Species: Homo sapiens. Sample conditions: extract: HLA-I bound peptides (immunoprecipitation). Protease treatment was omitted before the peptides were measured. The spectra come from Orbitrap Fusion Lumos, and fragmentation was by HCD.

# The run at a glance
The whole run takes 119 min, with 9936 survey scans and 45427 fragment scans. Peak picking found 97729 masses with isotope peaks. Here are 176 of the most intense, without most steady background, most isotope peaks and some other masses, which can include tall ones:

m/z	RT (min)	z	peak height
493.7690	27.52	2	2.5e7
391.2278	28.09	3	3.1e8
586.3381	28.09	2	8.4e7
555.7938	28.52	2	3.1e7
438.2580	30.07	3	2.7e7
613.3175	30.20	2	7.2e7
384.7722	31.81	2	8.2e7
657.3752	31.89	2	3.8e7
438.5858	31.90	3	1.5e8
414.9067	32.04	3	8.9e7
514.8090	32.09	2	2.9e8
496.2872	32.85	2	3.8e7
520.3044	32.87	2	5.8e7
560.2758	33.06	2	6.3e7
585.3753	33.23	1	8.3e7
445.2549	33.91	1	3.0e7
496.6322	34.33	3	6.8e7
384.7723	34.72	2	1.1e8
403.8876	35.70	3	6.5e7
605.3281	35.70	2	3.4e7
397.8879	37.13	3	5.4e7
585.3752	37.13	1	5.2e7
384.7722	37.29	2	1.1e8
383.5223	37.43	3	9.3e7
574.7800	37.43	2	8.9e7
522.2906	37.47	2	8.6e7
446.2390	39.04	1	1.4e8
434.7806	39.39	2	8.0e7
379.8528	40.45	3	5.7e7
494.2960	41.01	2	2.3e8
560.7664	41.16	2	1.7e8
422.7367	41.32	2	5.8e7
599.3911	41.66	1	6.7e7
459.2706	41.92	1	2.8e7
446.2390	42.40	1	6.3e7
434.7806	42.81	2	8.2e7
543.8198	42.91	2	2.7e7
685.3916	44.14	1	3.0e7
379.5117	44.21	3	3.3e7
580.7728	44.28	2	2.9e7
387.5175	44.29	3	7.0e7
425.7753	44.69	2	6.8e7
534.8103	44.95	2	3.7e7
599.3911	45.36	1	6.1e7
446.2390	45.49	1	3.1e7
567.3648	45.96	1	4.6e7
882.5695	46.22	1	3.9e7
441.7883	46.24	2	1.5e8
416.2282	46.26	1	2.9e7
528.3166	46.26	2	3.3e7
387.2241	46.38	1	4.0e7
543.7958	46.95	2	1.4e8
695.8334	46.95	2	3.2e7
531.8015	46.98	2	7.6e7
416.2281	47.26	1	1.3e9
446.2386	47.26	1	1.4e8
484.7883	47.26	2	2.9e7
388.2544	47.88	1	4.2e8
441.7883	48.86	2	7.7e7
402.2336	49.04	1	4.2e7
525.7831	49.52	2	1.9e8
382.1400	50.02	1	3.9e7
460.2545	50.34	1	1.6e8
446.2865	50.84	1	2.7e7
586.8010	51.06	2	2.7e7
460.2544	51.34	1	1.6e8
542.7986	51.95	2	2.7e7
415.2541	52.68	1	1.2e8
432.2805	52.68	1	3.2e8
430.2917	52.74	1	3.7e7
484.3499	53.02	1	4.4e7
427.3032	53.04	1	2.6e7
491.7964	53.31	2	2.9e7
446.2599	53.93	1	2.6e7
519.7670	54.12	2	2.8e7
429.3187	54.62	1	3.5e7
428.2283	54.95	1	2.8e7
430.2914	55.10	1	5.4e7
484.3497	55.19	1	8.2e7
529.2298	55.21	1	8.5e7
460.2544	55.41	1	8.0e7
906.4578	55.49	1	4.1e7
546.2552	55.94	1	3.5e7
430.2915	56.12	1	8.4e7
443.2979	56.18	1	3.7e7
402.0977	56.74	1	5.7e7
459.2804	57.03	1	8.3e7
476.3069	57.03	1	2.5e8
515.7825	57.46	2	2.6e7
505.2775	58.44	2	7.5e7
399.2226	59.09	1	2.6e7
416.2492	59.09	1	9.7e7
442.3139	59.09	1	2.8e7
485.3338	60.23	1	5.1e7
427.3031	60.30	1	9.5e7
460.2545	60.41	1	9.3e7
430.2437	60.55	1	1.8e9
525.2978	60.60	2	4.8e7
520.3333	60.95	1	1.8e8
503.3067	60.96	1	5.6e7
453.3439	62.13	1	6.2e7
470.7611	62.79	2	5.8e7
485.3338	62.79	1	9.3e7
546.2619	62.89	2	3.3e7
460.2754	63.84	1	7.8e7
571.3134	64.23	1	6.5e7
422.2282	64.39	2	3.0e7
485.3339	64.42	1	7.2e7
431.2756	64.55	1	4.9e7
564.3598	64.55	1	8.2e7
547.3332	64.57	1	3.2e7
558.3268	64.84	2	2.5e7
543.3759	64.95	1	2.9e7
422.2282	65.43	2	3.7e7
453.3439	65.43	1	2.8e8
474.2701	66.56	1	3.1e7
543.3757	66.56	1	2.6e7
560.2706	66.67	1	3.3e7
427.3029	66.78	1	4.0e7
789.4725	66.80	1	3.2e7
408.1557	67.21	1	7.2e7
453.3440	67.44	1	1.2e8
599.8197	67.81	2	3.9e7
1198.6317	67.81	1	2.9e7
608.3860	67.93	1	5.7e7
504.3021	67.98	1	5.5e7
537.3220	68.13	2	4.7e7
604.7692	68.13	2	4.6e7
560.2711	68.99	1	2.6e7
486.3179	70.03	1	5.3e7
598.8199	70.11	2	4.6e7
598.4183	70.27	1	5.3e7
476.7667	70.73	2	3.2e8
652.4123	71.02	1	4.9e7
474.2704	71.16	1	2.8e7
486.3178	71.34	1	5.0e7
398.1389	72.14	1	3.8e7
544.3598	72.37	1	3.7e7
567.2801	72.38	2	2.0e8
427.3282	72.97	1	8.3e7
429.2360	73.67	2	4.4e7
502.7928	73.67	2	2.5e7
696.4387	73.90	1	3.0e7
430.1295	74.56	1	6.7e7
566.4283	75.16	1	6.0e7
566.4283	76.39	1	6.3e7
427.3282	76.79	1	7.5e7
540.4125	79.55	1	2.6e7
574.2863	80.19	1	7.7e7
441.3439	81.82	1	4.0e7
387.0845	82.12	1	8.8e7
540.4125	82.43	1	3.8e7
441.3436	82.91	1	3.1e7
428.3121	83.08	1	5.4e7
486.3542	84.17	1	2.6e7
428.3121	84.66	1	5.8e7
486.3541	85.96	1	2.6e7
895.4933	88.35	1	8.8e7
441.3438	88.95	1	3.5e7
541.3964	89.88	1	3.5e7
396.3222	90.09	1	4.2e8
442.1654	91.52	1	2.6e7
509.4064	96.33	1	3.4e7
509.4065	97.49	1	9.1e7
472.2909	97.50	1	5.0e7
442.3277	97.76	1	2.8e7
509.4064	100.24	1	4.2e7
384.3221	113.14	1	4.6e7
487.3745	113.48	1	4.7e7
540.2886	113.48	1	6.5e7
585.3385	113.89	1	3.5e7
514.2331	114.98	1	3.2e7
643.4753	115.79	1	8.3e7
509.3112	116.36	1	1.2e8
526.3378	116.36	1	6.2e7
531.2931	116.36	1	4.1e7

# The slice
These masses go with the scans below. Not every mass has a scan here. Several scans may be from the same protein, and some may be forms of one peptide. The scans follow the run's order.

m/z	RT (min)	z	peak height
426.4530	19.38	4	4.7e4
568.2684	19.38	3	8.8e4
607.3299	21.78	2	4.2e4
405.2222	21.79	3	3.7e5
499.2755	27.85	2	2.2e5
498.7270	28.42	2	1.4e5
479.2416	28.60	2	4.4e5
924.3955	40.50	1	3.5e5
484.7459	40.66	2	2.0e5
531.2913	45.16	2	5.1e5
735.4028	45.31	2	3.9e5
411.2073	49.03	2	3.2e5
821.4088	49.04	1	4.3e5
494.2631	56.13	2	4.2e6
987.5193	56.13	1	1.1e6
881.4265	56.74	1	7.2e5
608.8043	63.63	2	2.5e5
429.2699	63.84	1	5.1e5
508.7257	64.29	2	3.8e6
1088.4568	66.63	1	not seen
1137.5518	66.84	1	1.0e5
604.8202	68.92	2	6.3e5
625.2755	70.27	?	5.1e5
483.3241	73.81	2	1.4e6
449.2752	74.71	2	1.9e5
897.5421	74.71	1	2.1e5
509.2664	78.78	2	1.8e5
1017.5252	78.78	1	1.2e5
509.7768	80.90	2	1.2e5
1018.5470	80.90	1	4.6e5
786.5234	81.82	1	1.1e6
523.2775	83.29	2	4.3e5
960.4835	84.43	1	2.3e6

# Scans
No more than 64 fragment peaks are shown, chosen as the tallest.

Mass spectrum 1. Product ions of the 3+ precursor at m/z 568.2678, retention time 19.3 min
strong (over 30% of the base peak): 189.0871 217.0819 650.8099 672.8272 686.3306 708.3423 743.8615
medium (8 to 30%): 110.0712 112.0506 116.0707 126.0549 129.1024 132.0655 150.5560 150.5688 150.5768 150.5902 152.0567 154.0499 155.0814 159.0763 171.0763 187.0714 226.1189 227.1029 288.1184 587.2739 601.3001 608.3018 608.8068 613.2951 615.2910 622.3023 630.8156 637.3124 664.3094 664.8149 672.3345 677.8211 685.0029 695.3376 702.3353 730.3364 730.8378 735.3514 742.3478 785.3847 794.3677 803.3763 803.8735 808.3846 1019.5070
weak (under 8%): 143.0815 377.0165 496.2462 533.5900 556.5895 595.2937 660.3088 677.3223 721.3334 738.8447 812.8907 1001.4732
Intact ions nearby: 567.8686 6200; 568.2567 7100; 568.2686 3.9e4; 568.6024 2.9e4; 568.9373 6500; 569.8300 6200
Ion assignments: 116.07 is y1 | 702.34 is y6 | 803.38 is y7 | 637.31 is y11++ | 672.83 is y12++ | 708.34 is y13++ | 743.86 is y14++ | 496.25 is y14+++ | 808.38 is y15++ | 217.08 is b2 | 288.12 is b3 | 1001.47 is b10 | 730.34 is b14++ | 794.37 is b15++ | 226.12 is y2-H2O | 227.10 is y2-NH3 | 587.27 is y5-H2O | 664.31 is y12-NH3++ | 735.35 is y14-NH3++ | 721.33 is b14-H2O++ | 189.09 is a2 | 143.08 is internal-AA | 110.07 is immonium H | 664.81 is y12-NH3++ M+1 | 730.84 is b14++ M+1
Plausible peptides:
  SEAAAQGRETPHSHQP [99%]

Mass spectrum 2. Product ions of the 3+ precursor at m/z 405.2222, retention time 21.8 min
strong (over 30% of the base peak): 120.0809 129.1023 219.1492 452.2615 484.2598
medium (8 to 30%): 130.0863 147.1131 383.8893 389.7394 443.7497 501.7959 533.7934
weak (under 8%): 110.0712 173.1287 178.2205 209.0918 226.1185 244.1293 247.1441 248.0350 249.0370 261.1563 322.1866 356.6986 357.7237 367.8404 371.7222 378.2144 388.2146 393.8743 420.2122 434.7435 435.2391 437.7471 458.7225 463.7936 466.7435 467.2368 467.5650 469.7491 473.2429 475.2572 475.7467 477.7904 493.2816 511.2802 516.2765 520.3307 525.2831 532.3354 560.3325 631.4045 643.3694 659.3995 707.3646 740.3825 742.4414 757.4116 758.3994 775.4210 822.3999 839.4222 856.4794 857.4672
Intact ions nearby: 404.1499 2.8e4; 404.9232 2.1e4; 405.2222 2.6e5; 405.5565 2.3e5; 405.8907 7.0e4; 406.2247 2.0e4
Ion assignments: 147.11 is y1 | 261.16 is y2 | 839.42 is y6 | 420.21 is y6++ | 484.26 is y7++ | 533.79 is y8++ | 247.14 is b2 | 659.40 is b5 | 129.10 is y1-H2O | 130.09 is y1-NH3 | 244.13 is y2-NH3 | 775.42 is y6-CH4SO | 822.40 is y6-NH3 | 388.21 is y6-CH4SO++ | 452.26 is y7-CH4SO++ | 475.75 is y7-NH3++ | 501.80 is y8-CH4SO++ | 525.28 is y8-NH3++ | 219.15 is a2 | 631.40 is a5 | 383.89 is parent-CH4SO+++ | 560.33 is internal-KRQF | 120.08 is immonium F
Plausible peptides:
  FVKRQFM[Oxidation]NK [99%]

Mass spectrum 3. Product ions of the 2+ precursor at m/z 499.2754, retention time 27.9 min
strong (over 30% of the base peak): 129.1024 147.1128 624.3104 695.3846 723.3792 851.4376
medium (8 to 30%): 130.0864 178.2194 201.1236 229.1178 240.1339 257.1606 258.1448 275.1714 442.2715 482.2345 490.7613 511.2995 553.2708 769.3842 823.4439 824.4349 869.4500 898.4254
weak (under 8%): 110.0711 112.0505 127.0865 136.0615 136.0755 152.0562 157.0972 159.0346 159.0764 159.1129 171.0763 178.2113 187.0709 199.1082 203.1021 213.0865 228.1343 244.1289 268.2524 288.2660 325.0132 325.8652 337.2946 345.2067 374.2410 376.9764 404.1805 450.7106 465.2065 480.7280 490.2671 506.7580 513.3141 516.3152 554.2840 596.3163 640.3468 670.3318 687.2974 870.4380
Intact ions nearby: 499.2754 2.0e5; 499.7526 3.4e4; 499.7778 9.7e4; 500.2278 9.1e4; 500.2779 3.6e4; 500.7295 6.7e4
Ion assignments: 147.11 is y1 | 275.17 is y2 | 374.24 is y3 | 516.32 is y5 | 482.23 is b4 | 553.27 is b5 | 624.31 is b6 | 723.38 is b7 | 851.44 is b8 | 129.10 is y1-H2O | 130.09 is y1-NH3 | 257.16 is y2-H2O | 258.14 is y2-NH3 | 465.21 is b4-NH3 | 596.32 is a6 | 695.38 is a7 | 823.44 is a8 | 490.27 is parent-H2O++ | 490.76 is parent-NH3++ | 159.08 is internal-DA-CO | 187.07 is internal-DA | 228.13 is internal-VQ
Plausible peptides:
  [Gln->pyro-Glu]-QVRDAAVQK [99%]

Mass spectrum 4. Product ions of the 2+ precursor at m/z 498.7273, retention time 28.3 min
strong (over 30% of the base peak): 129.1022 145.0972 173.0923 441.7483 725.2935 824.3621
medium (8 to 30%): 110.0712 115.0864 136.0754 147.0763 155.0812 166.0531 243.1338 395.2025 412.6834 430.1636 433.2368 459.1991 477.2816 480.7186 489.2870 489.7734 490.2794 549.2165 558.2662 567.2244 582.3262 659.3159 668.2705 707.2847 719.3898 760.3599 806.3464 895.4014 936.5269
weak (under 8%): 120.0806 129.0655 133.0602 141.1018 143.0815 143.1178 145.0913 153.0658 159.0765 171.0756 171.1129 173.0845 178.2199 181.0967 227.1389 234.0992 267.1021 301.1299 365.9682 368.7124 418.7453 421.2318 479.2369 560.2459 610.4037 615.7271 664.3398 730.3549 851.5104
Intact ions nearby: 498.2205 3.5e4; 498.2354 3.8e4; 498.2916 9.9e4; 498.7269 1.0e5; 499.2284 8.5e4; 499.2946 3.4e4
Ion assignments: 166.05 is y1 | 267.10 is y2 | 430.16 is y3 | 567.22 is y4 | 668.27 is y5 | 725.29 is y6 | 824.36 is y7 | 412.68 is y7++ | 895.40 is y8 | 173.09 is b2 | 730.35 is b7 | 549.22 is y4-H2O | 707.28 is y6-H2O | 760.36 is y7-CH4SO | 806.35 is y7-H2O | 155.08 is b2-H2O | 145.10 is a2 | 143.12 is internal-AV-CO | 159.08 is internal-GT | 171.11 is internal-AV | 301.13 is internal-HY | 395.20 is internal-VGTH | 459.20 is internal-GTHY | 110.07 is immonium H | 136.08 is immonium Y
Plausible peptides:
  TAVGTHYTM[Oxidation] [99%]

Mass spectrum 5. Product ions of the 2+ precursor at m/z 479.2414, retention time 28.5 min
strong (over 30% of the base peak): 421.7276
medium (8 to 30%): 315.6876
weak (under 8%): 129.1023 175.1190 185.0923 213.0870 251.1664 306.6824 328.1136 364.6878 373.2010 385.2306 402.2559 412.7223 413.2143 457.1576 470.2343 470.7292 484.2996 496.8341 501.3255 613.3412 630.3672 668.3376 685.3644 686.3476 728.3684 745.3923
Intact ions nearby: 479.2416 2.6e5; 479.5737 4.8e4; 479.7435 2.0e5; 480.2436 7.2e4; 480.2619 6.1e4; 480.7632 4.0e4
Ion assignments: 175.12 is y1 | 402.26 is y3 | 501.33 is y4 | 251.17 is y4++ | 630.37 is y5 | 315.69 is y5++ | 745.39 is y6 | 373.20 is y6++ | 421.73 is y7++ | 213.09 is b2 | 328.11 is b3 | 457.16 is b4 | 385.23 is y3-NH3 | 484.30 is y4-NH3 | 613.34 is y5-NH3 | 306.68 is y5-H2O++ | 728.37 is y6-NH3 | 364.69 is y6-NH3++ | 412.72 is y7-H2O++ | 413.21 is y7-NH3++ | 185.09 is a2 | 470.23 is parent-H2O++ | 470.73 is parent-NH3++ | 668.34 is internal-PDEVAR
Plausible peptides:
  DPDEVARR [99%]

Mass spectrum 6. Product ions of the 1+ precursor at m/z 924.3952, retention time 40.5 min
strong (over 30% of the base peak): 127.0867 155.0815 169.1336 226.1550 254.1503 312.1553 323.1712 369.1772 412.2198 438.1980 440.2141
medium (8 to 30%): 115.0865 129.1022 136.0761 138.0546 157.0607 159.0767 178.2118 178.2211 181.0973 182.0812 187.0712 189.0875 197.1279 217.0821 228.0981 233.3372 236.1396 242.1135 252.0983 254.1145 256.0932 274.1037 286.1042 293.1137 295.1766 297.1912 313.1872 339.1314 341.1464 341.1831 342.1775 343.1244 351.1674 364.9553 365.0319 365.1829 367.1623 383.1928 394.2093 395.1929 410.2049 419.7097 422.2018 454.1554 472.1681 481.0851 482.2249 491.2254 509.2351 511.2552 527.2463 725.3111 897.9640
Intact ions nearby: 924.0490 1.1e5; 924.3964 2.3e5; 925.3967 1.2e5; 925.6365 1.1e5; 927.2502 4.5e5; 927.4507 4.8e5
Ion assignments: 182.08 is y1 | 155.08 is b2 | 254.15 is b3 | 369.18 is b4 | 440.21 is b5 | 527.25 is b6 | 293.11 is y2-H2O | 351.17 is b4-H2O | 422.20 is b5-H2O | 509.24 is b6-H2O | 725.31 is b8-H2O | 127.09 is a2 | 226.16 is a3 | 341.18 is a4 | 412.22 is a5 | 256.09 is internal-DAS-H2O | 274.10 is internal-DAS | 312.16 is internal-PVD | 383.19 is internal-PVDA | 136.08 is immonium Y
Plausible peptides:
  GPVDASSEY [95%]

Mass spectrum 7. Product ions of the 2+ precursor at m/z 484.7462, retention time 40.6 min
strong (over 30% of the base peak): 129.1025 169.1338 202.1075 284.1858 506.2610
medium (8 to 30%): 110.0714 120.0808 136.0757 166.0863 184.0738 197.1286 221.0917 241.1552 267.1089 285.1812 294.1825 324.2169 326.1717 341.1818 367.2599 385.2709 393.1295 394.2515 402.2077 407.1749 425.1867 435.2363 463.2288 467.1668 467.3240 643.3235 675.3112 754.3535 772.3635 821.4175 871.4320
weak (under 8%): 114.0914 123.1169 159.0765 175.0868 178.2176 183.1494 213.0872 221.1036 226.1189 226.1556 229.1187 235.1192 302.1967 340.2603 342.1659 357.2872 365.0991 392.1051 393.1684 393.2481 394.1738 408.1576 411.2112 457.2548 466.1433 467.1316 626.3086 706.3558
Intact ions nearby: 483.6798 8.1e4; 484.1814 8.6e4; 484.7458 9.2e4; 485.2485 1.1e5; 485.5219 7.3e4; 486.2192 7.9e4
Ion assignments: 166.09 is y1 | 294.18 is y2 | 506.26 is y4 | 643.32 is y5 | 772.36 is y6 | 871.43 is y7 | 197.13 is b2 | 326.17 is b3 | 463.23 is b4 | 675.31 is b6 | 402.21 is b7++ | 754.35 is y6-H2O | 169.13 is a2 | 435.24 is a4 | 341.18 is internal-PDK | 110.07 is immonium H | 120.08 is immonium F
Plausible peptides:
  PVEHPDKF [99%]

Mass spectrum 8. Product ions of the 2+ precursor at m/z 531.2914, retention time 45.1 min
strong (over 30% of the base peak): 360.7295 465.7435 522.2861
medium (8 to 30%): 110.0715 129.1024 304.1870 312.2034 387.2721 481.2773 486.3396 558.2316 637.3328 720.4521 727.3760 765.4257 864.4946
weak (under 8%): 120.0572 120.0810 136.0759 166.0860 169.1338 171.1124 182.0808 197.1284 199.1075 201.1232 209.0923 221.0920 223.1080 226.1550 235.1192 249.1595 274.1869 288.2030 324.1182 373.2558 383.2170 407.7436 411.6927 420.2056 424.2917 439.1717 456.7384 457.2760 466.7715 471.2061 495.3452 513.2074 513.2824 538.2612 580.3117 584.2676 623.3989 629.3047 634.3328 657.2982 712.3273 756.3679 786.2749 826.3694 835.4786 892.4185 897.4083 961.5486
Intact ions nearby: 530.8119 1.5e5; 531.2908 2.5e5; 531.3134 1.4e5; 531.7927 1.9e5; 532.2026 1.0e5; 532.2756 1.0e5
Ion assignments: 288.20 is y2 | 387.27 is y3 | 486.34 is y4 | 623.40 is y5 | 312.20 is y5++ | 720.45 is y6 | 360.73 is y6++ | 835.48 is y7 | 466.77 is y8++ | 465.74 is b8++ | 209.09 is b2-H2O | 324.12 is b3-H2O | 558.23 is b5-H2O | 657.30 is b6-H2O | 756.37 is b7-H2O | 456.74 is b8-H2O++ | 199.11 is a2 | 522.29 is parent-H2O++ | 235.12 is internal-PH | 110.07 is immonium H
Plausible peptides:
  EPDPHVVRI [99%]

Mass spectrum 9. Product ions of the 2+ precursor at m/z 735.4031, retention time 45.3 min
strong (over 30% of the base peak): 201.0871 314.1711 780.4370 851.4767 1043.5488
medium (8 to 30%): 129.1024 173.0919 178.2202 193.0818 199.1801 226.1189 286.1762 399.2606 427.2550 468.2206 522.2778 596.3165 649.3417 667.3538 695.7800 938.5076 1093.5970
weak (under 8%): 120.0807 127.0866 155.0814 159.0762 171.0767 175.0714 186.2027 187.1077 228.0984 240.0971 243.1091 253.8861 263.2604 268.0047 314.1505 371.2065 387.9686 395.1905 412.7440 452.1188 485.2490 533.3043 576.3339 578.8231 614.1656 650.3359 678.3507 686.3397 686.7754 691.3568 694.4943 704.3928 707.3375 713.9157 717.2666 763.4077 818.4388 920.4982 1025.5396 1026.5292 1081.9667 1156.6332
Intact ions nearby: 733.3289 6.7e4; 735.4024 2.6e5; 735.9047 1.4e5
Ion assignments: 193.08 is y2 | 576.33 is y6 | 704.39 is y7 | 818.44 is y8 | 1043.55 is y10 | 522.28 is y10++ | 1156.63 is y11 | 578.82 is y11++ | 201.09 is b2 | 314.17 is b3 | 427.26 is b4 | 1093.60 is b10 | 175.07 is y2-H2O | 1025.54 is y10-H2O | 1026.53 is y10-NH3 | 173.09 is a2 | 286.18 is a3 | 399.26 is a4 | 159.08 is internal-AS | 226.12 is internal-PQ | 243.11 is internal-QN | 371.21 is internal-NQK | 468.22 is internal-PQNQ | 596.32 is internal-PQNQK | 667.35 is internal-PQNQKA
Plausible peptides:
  AEIIPQNQKAIASS [99%]

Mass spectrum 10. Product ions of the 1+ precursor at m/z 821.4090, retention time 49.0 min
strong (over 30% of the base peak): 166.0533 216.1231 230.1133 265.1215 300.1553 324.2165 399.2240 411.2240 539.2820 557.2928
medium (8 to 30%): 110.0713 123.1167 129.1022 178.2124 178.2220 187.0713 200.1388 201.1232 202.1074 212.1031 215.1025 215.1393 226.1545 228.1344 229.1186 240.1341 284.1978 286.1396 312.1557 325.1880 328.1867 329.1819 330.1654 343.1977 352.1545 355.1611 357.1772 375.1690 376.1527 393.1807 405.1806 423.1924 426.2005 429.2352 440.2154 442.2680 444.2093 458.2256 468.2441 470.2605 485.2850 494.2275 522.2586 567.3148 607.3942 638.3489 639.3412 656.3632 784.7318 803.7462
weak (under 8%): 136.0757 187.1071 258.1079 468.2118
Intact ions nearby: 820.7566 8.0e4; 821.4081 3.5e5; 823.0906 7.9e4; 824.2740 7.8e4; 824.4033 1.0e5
Ion assignments: 166.05 is y1 | 265.12 is y2 | 352.15 is y3 | 423.19 is y4 | 522.26 is y5 | 187.07 is b2 | 300.16 is b3 | 399.22 is b4 | 470.26 is b5 | 557.29 is b6 | 656.36 is b7 | 201.12 is y2-CH4SO | 405.18 is y4-H2O | 539.28 is b6-H2O | 638.35 is b7-H2O | 442.27 is a5 | 284.20 is internal-AIV
Plausible peptides:
  DAIVASVM[Oxidation] [99%]

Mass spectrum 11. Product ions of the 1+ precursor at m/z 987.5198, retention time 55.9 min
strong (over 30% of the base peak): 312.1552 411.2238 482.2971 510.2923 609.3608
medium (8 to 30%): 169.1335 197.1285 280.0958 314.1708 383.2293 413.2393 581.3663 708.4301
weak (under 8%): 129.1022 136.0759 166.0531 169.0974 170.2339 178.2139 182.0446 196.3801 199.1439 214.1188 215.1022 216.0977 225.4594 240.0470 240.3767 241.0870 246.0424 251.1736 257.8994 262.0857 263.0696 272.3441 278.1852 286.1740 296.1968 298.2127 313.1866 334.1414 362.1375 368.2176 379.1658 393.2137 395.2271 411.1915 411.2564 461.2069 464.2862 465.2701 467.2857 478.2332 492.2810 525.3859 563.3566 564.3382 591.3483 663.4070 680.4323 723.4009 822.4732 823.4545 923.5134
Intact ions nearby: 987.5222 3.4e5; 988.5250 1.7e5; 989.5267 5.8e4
Ion assignments: 166.05 is y1 | 280.10 is y2 | 379.17 is y3 | 478.23 is y4 | 197.13 is b2 | 296.20 is b3 | 411.22 is b4 | 510.29 is b5 | 609.36 is b6 | 708.43 is b7 | 822.47 is b8 | 216.10 is y2-CH4SO | 262.09 is y2-H2O | 461.21 is y4-NH3 | 393.21 is b4-H2O | 492.28 is b5-H2O | 591.35 is b6-H2O | 169.13 is a2 | 383.23 is a4 | 482.30 is a5 | 581.37 is a6 | 680.43 is a7 | 923.51 is parent-CH4SO | 199.14 is internal-VV | 214.12 is internal-VN | 215.10 is internal-VD | 298.21 is internal-VVV | 312.16 is internal-PVD | 313.19 is internal-VVN | 314.17 is internal-VDV | 413.24 is internal-VDVV
Plausible peptides:
  VPVDVVVNM[Oxidation] [99%]

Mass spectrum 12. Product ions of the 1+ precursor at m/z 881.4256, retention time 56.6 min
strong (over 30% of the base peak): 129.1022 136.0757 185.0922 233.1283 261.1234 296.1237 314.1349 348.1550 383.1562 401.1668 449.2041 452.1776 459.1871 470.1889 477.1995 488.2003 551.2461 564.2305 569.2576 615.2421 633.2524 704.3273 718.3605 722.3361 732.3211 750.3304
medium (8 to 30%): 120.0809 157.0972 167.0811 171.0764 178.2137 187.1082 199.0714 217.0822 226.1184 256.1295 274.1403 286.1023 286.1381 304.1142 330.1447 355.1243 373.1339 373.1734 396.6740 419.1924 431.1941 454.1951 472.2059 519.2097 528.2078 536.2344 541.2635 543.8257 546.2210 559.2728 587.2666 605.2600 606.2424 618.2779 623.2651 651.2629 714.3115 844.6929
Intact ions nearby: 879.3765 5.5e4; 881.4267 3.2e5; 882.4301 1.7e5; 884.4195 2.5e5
Ion assignments: 718.36 is y7 | 261.12 is b2 | 348.16 is b3 | 477.20 is b4 | 564.23 is b5 | 651.26 is b6 | 750.33 is b7 | 459.19 is b4-H2O | 546.22 is b5-H2O | 633.25 is b6-H2O | 732.32 is b7-H2O | 233.13 is a2 | 449.20 is a4 | 536.23 is a5 | 623.27 is a6 | 722.34 is a7 | 256.13 is internal-SSV-H2O | 274.14 is internal-SSV | 286.10 is internal-SES-H2O | 296.12 is internal-PSE-H2O | 304.11 is internal-SES | 314.13 is internal-PSE | 401.17 is internal-PSES | 488.20 is internal-PSESS | 587.27 is internal-PSESSV | 136.08 is immonium Y
Plausible peptides:
  YPSESSVL [99%]

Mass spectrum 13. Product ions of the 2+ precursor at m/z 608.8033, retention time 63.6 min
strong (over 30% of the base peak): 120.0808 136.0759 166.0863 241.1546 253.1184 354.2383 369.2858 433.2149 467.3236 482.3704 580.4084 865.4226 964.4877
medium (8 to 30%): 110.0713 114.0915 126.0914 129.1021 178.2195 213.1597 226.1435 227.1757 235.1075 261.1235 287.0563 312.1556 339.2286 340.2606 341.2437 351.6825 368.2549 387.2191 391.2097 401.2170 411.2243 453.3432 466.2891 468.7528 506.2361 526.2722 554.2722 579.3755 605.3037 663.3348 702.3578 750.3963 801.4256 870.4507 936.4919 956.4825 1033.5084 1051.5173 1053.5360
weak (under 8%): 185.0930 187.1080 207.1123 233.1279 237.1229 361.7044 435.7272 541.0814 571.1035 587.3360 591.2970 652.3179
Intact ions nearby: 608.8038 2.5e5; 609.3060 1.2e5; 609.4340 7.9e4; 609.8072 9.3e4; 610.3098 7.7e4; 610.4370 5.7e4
Ion assignments: 166.09 is y1 | 253.12 is y2 | 663.33 is y6 | 956.48 is y9 | 1053.54 is y10 | 261.12 is b2 | 554.27 is b5 | 750.40 is b7 | 865.42 is b8 | 433.21 is b8++ | 964.49 is b9 | 1051.52 is b10 | 235.11 is y2-H2O | 1033.51 is b10-H2O | 233.13 is a2 | 936.49 is a9 | 312.16 is internal-PVD | 391.21 is internal-PVGH | 411.22 is internal-PVDV | 110.07 is immonium H | 120.08 is immonium F | 136.08 is immonium Y
Plausible peptides:
  YPVGHPVDVSF [99%]

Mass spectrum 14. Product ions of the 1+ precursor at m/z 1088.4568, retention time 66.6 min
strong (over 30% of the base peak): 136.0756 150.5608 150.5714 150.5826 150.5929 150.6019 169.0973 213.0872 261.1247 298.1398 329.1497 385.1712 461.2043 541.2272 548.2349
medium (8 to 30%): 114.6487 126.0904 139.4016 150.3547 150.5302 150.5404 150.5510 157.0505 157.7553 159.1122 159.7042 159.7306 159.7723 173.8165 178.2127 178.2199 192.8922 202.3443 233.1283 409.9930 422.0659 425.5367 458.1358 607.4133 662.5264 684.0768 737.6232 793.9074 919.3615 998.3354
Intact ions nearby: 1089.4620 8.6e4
Ion assignments: 329.15 is y2 | 541.23 is y4 | 261.12 is b2 | 461.20 is b4 | 548.23 is b5 | 233.13 is a2 | 136.08 is immonium Y
Plausible peptides:
  YPAESPDYF [98%]

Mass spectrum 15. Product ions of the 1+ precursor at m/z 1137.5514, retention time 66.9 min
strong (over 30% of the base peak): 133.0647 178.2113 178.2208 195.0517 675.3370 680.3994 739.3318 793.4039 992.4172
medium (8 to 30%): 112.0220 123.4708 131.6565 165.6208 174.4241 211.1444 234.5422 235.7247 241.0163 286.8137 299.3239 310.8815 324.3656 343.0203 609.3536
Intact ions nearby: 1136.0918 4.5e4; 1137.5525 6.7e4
Ion assignments: 739.33 is y6 | 211.14 is b2 | 609.35 is b6 | 680.40 is b7 | 675.34 is y6-CH4SO
Plausible peptides:
  LPTSPLAM[Oxidation]EY [90%]

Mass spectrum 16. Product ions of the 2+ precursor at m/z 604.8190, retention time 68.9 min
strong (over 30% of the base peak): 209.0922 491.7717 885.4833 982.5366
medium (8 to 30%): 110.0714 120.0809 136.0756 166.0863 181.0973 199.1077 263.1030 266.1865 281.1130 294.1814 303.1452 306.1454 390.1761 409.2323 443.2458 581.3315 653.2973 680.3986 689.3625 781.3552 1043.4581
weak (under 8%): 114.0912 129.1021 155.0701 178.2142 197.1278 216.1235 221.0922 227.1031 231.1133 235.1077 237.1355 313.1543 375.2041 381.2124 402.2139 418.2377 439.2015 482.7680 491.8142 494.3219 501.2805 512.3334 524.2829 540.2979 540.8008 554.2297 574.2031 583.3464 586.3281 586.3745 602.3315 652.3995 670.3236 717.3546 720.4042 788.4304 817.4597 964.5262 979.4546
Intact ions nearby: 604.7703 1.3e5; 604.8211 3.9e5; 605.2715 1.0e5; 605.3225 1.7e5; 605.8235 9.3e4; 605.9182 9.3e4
Ion assignments: 166.09 is y1 | 303.15 is y2 | 402.21 is y3 | 501.28 is y4 | 602.33 is y5 | 689.36 is y6 | 788.43 is y7 | 885.48 is y8 | 443.25 is y8++ | 982.54 is y9 | 491.77 is y9++ | 540.30 is y10++ | 227.10 is b2 | 964.53 is y9-H2O | 482.77 is y9-H2O++ | 209.09 is b2-H2O | 306.15 is b3-H2O | 199.11 is a2 | 197.13 is internal-PV | 237.14 is internal-VH | 294.18 is internal-PPV | 381.21 is internal-PPVS | 581.33 is internal-PPVSTV | 583.35 is internal-PVSTVV | 110.07 is immonium H | 120.08 is immonium F | 540.80 is y10++ M+1
Plausible peptides:
  EPPPVSTVVHF [99%]

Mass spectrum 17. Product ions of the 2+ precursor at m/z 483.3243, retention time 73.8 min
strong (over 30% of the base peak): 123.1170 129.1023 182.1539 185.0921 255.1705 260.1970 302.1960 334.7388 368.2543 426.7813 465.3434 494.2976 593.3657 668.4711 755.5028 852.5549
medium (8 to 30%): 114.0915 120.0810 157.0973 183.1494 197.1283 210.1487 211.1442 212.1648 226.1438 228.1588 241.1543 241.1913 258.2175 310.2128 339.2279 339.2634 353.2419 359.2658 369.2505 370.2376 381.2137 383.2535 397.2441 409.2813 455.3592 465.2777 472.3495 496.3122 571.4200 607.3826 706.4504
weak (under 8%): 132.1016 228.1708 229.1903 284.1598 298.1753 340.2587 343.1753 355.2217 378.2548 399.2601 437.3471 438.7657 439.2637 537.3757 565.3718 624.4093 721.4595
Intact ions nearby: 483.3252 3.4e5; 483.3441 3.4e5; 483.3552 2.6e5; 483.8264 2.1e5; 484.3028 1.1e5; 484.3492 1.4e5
Ion assignments: 132.10 is y1 | 260.20 is y2 | 359.27 is y3 | 472.35 is y4 | 571.42 is y5 | 668.47 is y6 | 334.74 is y6++ | 755.50 is y7 | 378.25 is y7++ | 852.55 is y8 | 426.78 is y8++ | 211.14 is b2 | 298.18 is b3 | 494.30 is b5 | 607.38 is b6 | 706.45 is b7 | 114.09 is y1-H2O | 369.25 is y7-H2O++ | 183.15 is a2 | 284.16 is internal-SPV | 310.21 is internal-PVL | 381.21 is internal-PSPV | 397.24 is internal-SPVL | 409.28 is internal-PVLV | 537.38 is internal-PVLVK | 593.37 is internal-PSPVLV
Plausible peptides:
  IPSPVLVKL [99%]

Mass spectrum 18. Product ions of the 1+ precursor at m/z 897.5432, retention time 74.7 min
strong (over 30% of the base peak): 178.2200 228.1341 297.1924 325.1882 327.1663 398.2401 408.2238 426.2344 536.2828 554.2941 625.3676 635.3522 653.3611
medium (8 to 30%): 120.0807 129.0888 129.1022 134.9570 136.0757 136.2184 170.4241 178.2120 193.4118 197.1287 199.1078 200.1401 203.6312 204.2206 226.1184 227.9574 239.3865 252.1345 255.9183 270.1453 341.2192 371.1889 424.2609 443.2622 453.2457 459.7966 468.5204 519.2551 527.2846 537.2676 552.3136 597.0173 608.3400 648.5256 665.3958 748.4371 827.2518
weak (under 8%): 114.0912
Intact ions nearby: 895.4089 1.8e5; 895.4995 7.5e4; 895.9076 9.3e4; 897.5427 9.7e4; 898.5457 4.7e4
Ion assignments: 199.11 is b2 | 270.15 is b3 | 327.17 is b4 | 426.23 is b5 | 554.29 is b6 | 653.36 is b7 | 114.09 is y1-H2O | 408.22 is b5-H2O | 536.28 is b6-H2O | 537.27 is b6-NH3 | 635.35 is b7-H2O | 748.44 is b8-H2O | 398.24 is a5 | 625.37 is a7 | 200.14 is internal-VQ-CO | 226.12 is internal-PAG | 228.13 is internal-VQ | 325.19 is internal-PAGV | 341.22 is internal-QVI | 453.25 is internal-PAGVQ | 552.31 is internal-PAGVQV
Plausible peptides:
  TPAGVQVIL [95%]

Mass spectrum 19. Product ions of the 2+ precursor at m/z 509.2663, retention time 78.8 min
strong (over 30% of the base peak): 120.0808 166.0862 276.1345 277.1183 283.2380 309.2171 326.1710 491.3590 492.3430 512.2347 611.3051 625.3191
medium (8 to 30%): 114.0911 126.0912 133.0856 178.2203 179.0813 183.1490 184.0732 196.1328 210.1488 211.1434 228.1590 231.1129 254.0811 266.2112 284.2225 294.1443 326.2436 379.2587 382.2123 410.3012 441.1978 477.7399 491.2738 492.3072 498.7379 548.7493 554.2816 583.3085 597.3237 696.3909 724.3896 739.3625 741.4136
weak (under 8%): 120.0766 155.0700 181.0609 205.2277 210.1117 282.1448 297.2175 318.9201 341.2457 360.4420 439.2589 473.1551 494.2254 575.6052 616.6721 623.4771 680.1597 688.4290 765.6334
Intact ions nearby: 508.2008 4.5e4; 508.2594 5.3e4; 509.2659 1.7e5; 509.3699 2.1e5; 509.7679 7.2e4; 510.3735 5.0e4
Ion assignments: 166.09 is y1 | 294.14 is y2 | 211.14 is b2 | 439.26 is b4 | 554.28 is b5 | 625.32 is b6 | 724.39 is b7 | 276.13 is y2-H2O | 277.12 is y2-NH3 | 183.15 is a2 | 597.32 is a6 | 696.39 is a7 | 326.17 is internal-PLD | 441.20 is internal-PLDD | 512.23 is internal-PLDDA | 611.31 is internal-PLDDAV | 120.08 is immonium F
Plausible peptides:
  IPLDDAVQF [99%]

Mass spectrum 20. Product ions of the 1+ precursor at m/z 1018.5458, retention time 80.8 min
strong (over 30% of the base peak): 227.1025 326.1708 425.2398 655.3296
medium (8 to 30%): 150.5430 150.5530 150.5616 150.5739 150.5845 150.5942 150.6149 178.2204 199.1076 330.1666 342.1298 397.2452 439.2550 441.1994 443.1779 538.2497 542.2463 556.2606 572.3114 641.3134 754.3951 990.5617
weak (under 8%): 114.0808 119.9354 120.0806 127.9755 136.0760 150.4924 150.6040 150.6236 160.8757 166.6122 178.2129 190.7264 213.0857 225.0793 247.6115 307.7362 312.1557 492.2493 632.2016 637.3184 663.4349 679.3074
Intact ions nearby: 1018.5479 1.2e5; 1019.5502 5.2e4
Ion assignments: 330.17 is b3 | 556.26 is b5 | 655.33 is b6 | 754.40 is b7 | 538.25 is b5-H2O | 637.32 is b6-H2O | 120.08 is immonium F
Plausible peptides:
  ITDPEVVFV [90%]

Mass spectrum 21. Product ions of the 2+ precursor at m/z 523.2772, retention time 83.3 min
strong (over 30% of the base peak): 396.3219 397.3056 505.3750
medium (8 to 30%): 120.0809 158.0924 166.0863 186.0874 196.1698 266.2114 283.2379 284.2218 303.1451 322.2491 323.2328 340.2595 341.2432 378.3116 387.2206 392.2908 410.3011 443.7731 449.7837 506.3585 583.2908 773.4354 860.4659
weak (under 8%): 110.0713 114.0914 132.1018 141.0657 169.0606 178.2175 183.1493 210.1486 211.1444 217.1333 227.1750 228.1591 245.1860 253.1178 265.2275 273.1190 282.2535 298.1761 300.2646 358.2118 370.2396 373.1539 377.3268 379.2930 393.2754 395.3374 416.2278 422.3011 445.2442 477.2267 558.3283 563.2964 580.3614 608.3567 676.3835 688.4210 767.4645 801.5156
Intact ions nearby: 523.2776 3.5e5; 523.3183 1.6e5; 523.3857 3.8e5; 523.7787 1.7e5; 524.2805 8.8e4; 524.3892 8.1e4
Ion assignments: 166.09 is y1 | 303.15 is y2 | 416.23 is y3 | 563.30 is y4 | 676.38 is y5 | 773.44 is y6 | 387.22 is y6++ | 860.47 is y7 | 186.09 is b2 | 273.12 is b3 | 169.06 is b2-NH3 | 158.09 is a2 | 298.18 is internal-SPL | 358.21 is internal-PLF | 445.24 is internal-SPLF | 608.36 is internal-PLFLH | 110.07 is immonium H | 120.08 is immonium F
Plausible peptides:
  NASPLFLHF [99%]

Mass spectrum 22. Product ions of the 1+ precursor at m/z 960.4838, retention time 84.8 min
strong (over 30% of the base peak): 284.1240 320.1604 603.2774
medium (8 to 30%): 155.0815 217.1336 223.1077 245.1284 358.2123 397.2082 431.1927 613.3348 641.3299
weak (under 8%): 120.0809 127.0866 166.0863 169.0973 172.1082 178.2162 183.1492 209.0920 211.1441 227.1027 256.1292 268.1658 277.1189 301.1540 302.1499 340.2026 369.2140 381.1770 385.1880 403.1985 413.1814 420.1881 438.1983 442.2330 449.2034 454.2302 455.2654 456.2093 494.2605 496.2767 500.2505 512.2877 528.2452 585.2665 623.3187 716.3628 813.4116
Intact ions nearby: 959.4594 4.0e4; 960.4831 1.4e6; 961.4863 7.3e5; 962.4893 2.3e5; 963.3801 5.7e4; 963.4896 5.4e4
Ion assignments: 166.09 is y1 | 223.11 is y2 | 320.16 is y3 | 449.20 is y4 | 603.28 is y6 | 716.36 is y7 | 813.41 is y8 | 245.13 is b2 | 358.21 is b3 | 455.27 is b4 | 512.29 is b5 | 641.33 is b6 | 302.15 is y3-H2O | 431.19 is y4-H2O | 585.27 is y6-H2O | 623.32 is b6-H2O | 217.13 is a2 | 613.33 is a6 | 127.09 is internal-PG-CO | 155.08 is internal-PG | 183.15 is internal-PI-CO | 209.09 is internal-EP-H2O | 211.14 is internal-PI | 227.10 is internal-EP | 268.17 is internal-IPG | 284.12 is internal-PGE | 381.18 is internal-PGEP | 397.21 is internal-IPGE | 438.20 is internal-PGEPG | 494.26 is internal-PIPGE | 120.08 is immonium F
Plausible peptides:
  FPIPGEPGF [99%]

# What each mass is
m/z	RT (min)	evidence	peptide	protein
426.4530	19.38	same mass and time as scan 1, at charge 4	SEAAAQGRETPHSHQP	GLS2
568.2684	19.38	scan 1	SEAAAQGRETPHSHQP	GLS2
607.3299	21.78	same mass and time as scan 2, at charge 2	FVKRQFM[Oxidation]NK	ARPC3
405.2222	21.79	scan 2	FVKRQFM[Oxidation]NK	ARPC3
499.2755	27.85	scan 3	[Gln->pyro-Glu]-QVRDAAVQK	MYO9A
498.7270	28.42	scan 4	TAVGTHYTM[Oxidation]	CLCN3
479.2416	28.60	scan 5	DPDEVARR	ETS1 (or a close relative)
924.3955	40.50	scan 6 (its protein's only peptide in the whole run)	GPVDASSEY	ATP5PF (rests on one peptide)
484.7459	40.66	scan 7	PVEHPDKF	VCP
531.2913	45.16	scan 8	EPDPHVVRI	HNRNPUL1
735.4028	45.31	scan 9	AEIIPQNQKAIASS	ATP5PD
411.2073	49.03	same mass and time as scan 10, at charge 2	DAIVASVM[Oxidation]	PI4KA
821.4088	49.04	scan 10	DAIVASVM[Oxidation]	PI4KA
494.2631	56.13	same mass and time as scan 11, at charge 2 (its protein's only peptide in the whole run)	VPVDVVVNM[Oxidation]	FAR1 (rests on one peptide)
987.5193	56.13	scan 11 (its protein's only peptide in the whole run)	VPVDVVVNM[Oxidation]	FAR1 (rests on one peptide)
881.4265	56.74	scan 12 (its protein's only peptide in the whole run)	YPSESSVL	PPP1R18 (rests on one peptide)
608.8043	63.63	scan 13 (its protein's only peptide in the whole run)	YPVGHPVDVSF	PAM (rests on one peptide)
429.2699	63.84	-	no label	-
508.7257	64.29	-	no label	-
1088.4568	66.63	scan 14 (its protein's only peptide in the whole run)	YPAESPDYF	FANCL (rests on one peptide)
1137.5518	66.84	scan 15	LPTSPLAM[Oxidation]EY	MAFB (or a close relative)
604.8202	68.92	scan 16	EPPPVSTVVHF	TNS3
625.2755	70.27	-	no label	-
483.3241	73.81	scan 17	IPSPVLVKL	PI4KA
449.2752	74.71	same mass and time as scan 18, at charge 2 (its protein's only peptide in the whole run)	TPAGVQVIL	MRPL34 (rests on one peptide)
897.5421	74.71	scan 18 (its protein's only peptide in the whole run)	TPAGVQVIL	MRPL34 (rests on one peptide)
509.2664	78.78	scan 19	IPLDDAVQF	GLS2
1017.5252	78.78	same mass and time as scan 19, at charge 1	IPLDDAVQF	GLS2
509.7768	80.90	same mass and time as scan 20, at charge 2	ITDPEVVFV	-
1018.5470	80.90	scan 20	ITDPEVVFV	-
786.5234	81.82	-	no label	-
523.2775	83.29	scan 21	NASPLFLHF	TNS3
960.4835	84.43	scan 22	FPIPGEPGF	ARPC3

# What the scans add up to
- Scans 1 and 19: 2 peptides of Glutaminase liver isoform, mitochondrial (GLS2, Q9UI32). These scans cover residues 41-56 and 555-563 of its 602 residues.
- Scans 2 and 22: 2 peptides of Actin-related protein 2/3 complex subunit 3 (ARPC3, O15145). These scans cover residues 103-111 and 163-171 of its 178 residues.
- Scans 10 and 17: 2 peptides of Phosphatidylinositol 4-kinase alpha (PI4KA, P42356). These scans cover residues 349-356 and 513-521 of its 2102 residues.
- Scans 16 and 21: 2 peptides of Tensin-3 (TNS3, Q68CZ2). These scans cover residues 174-182 and 1341-1351 of its 1445 residues.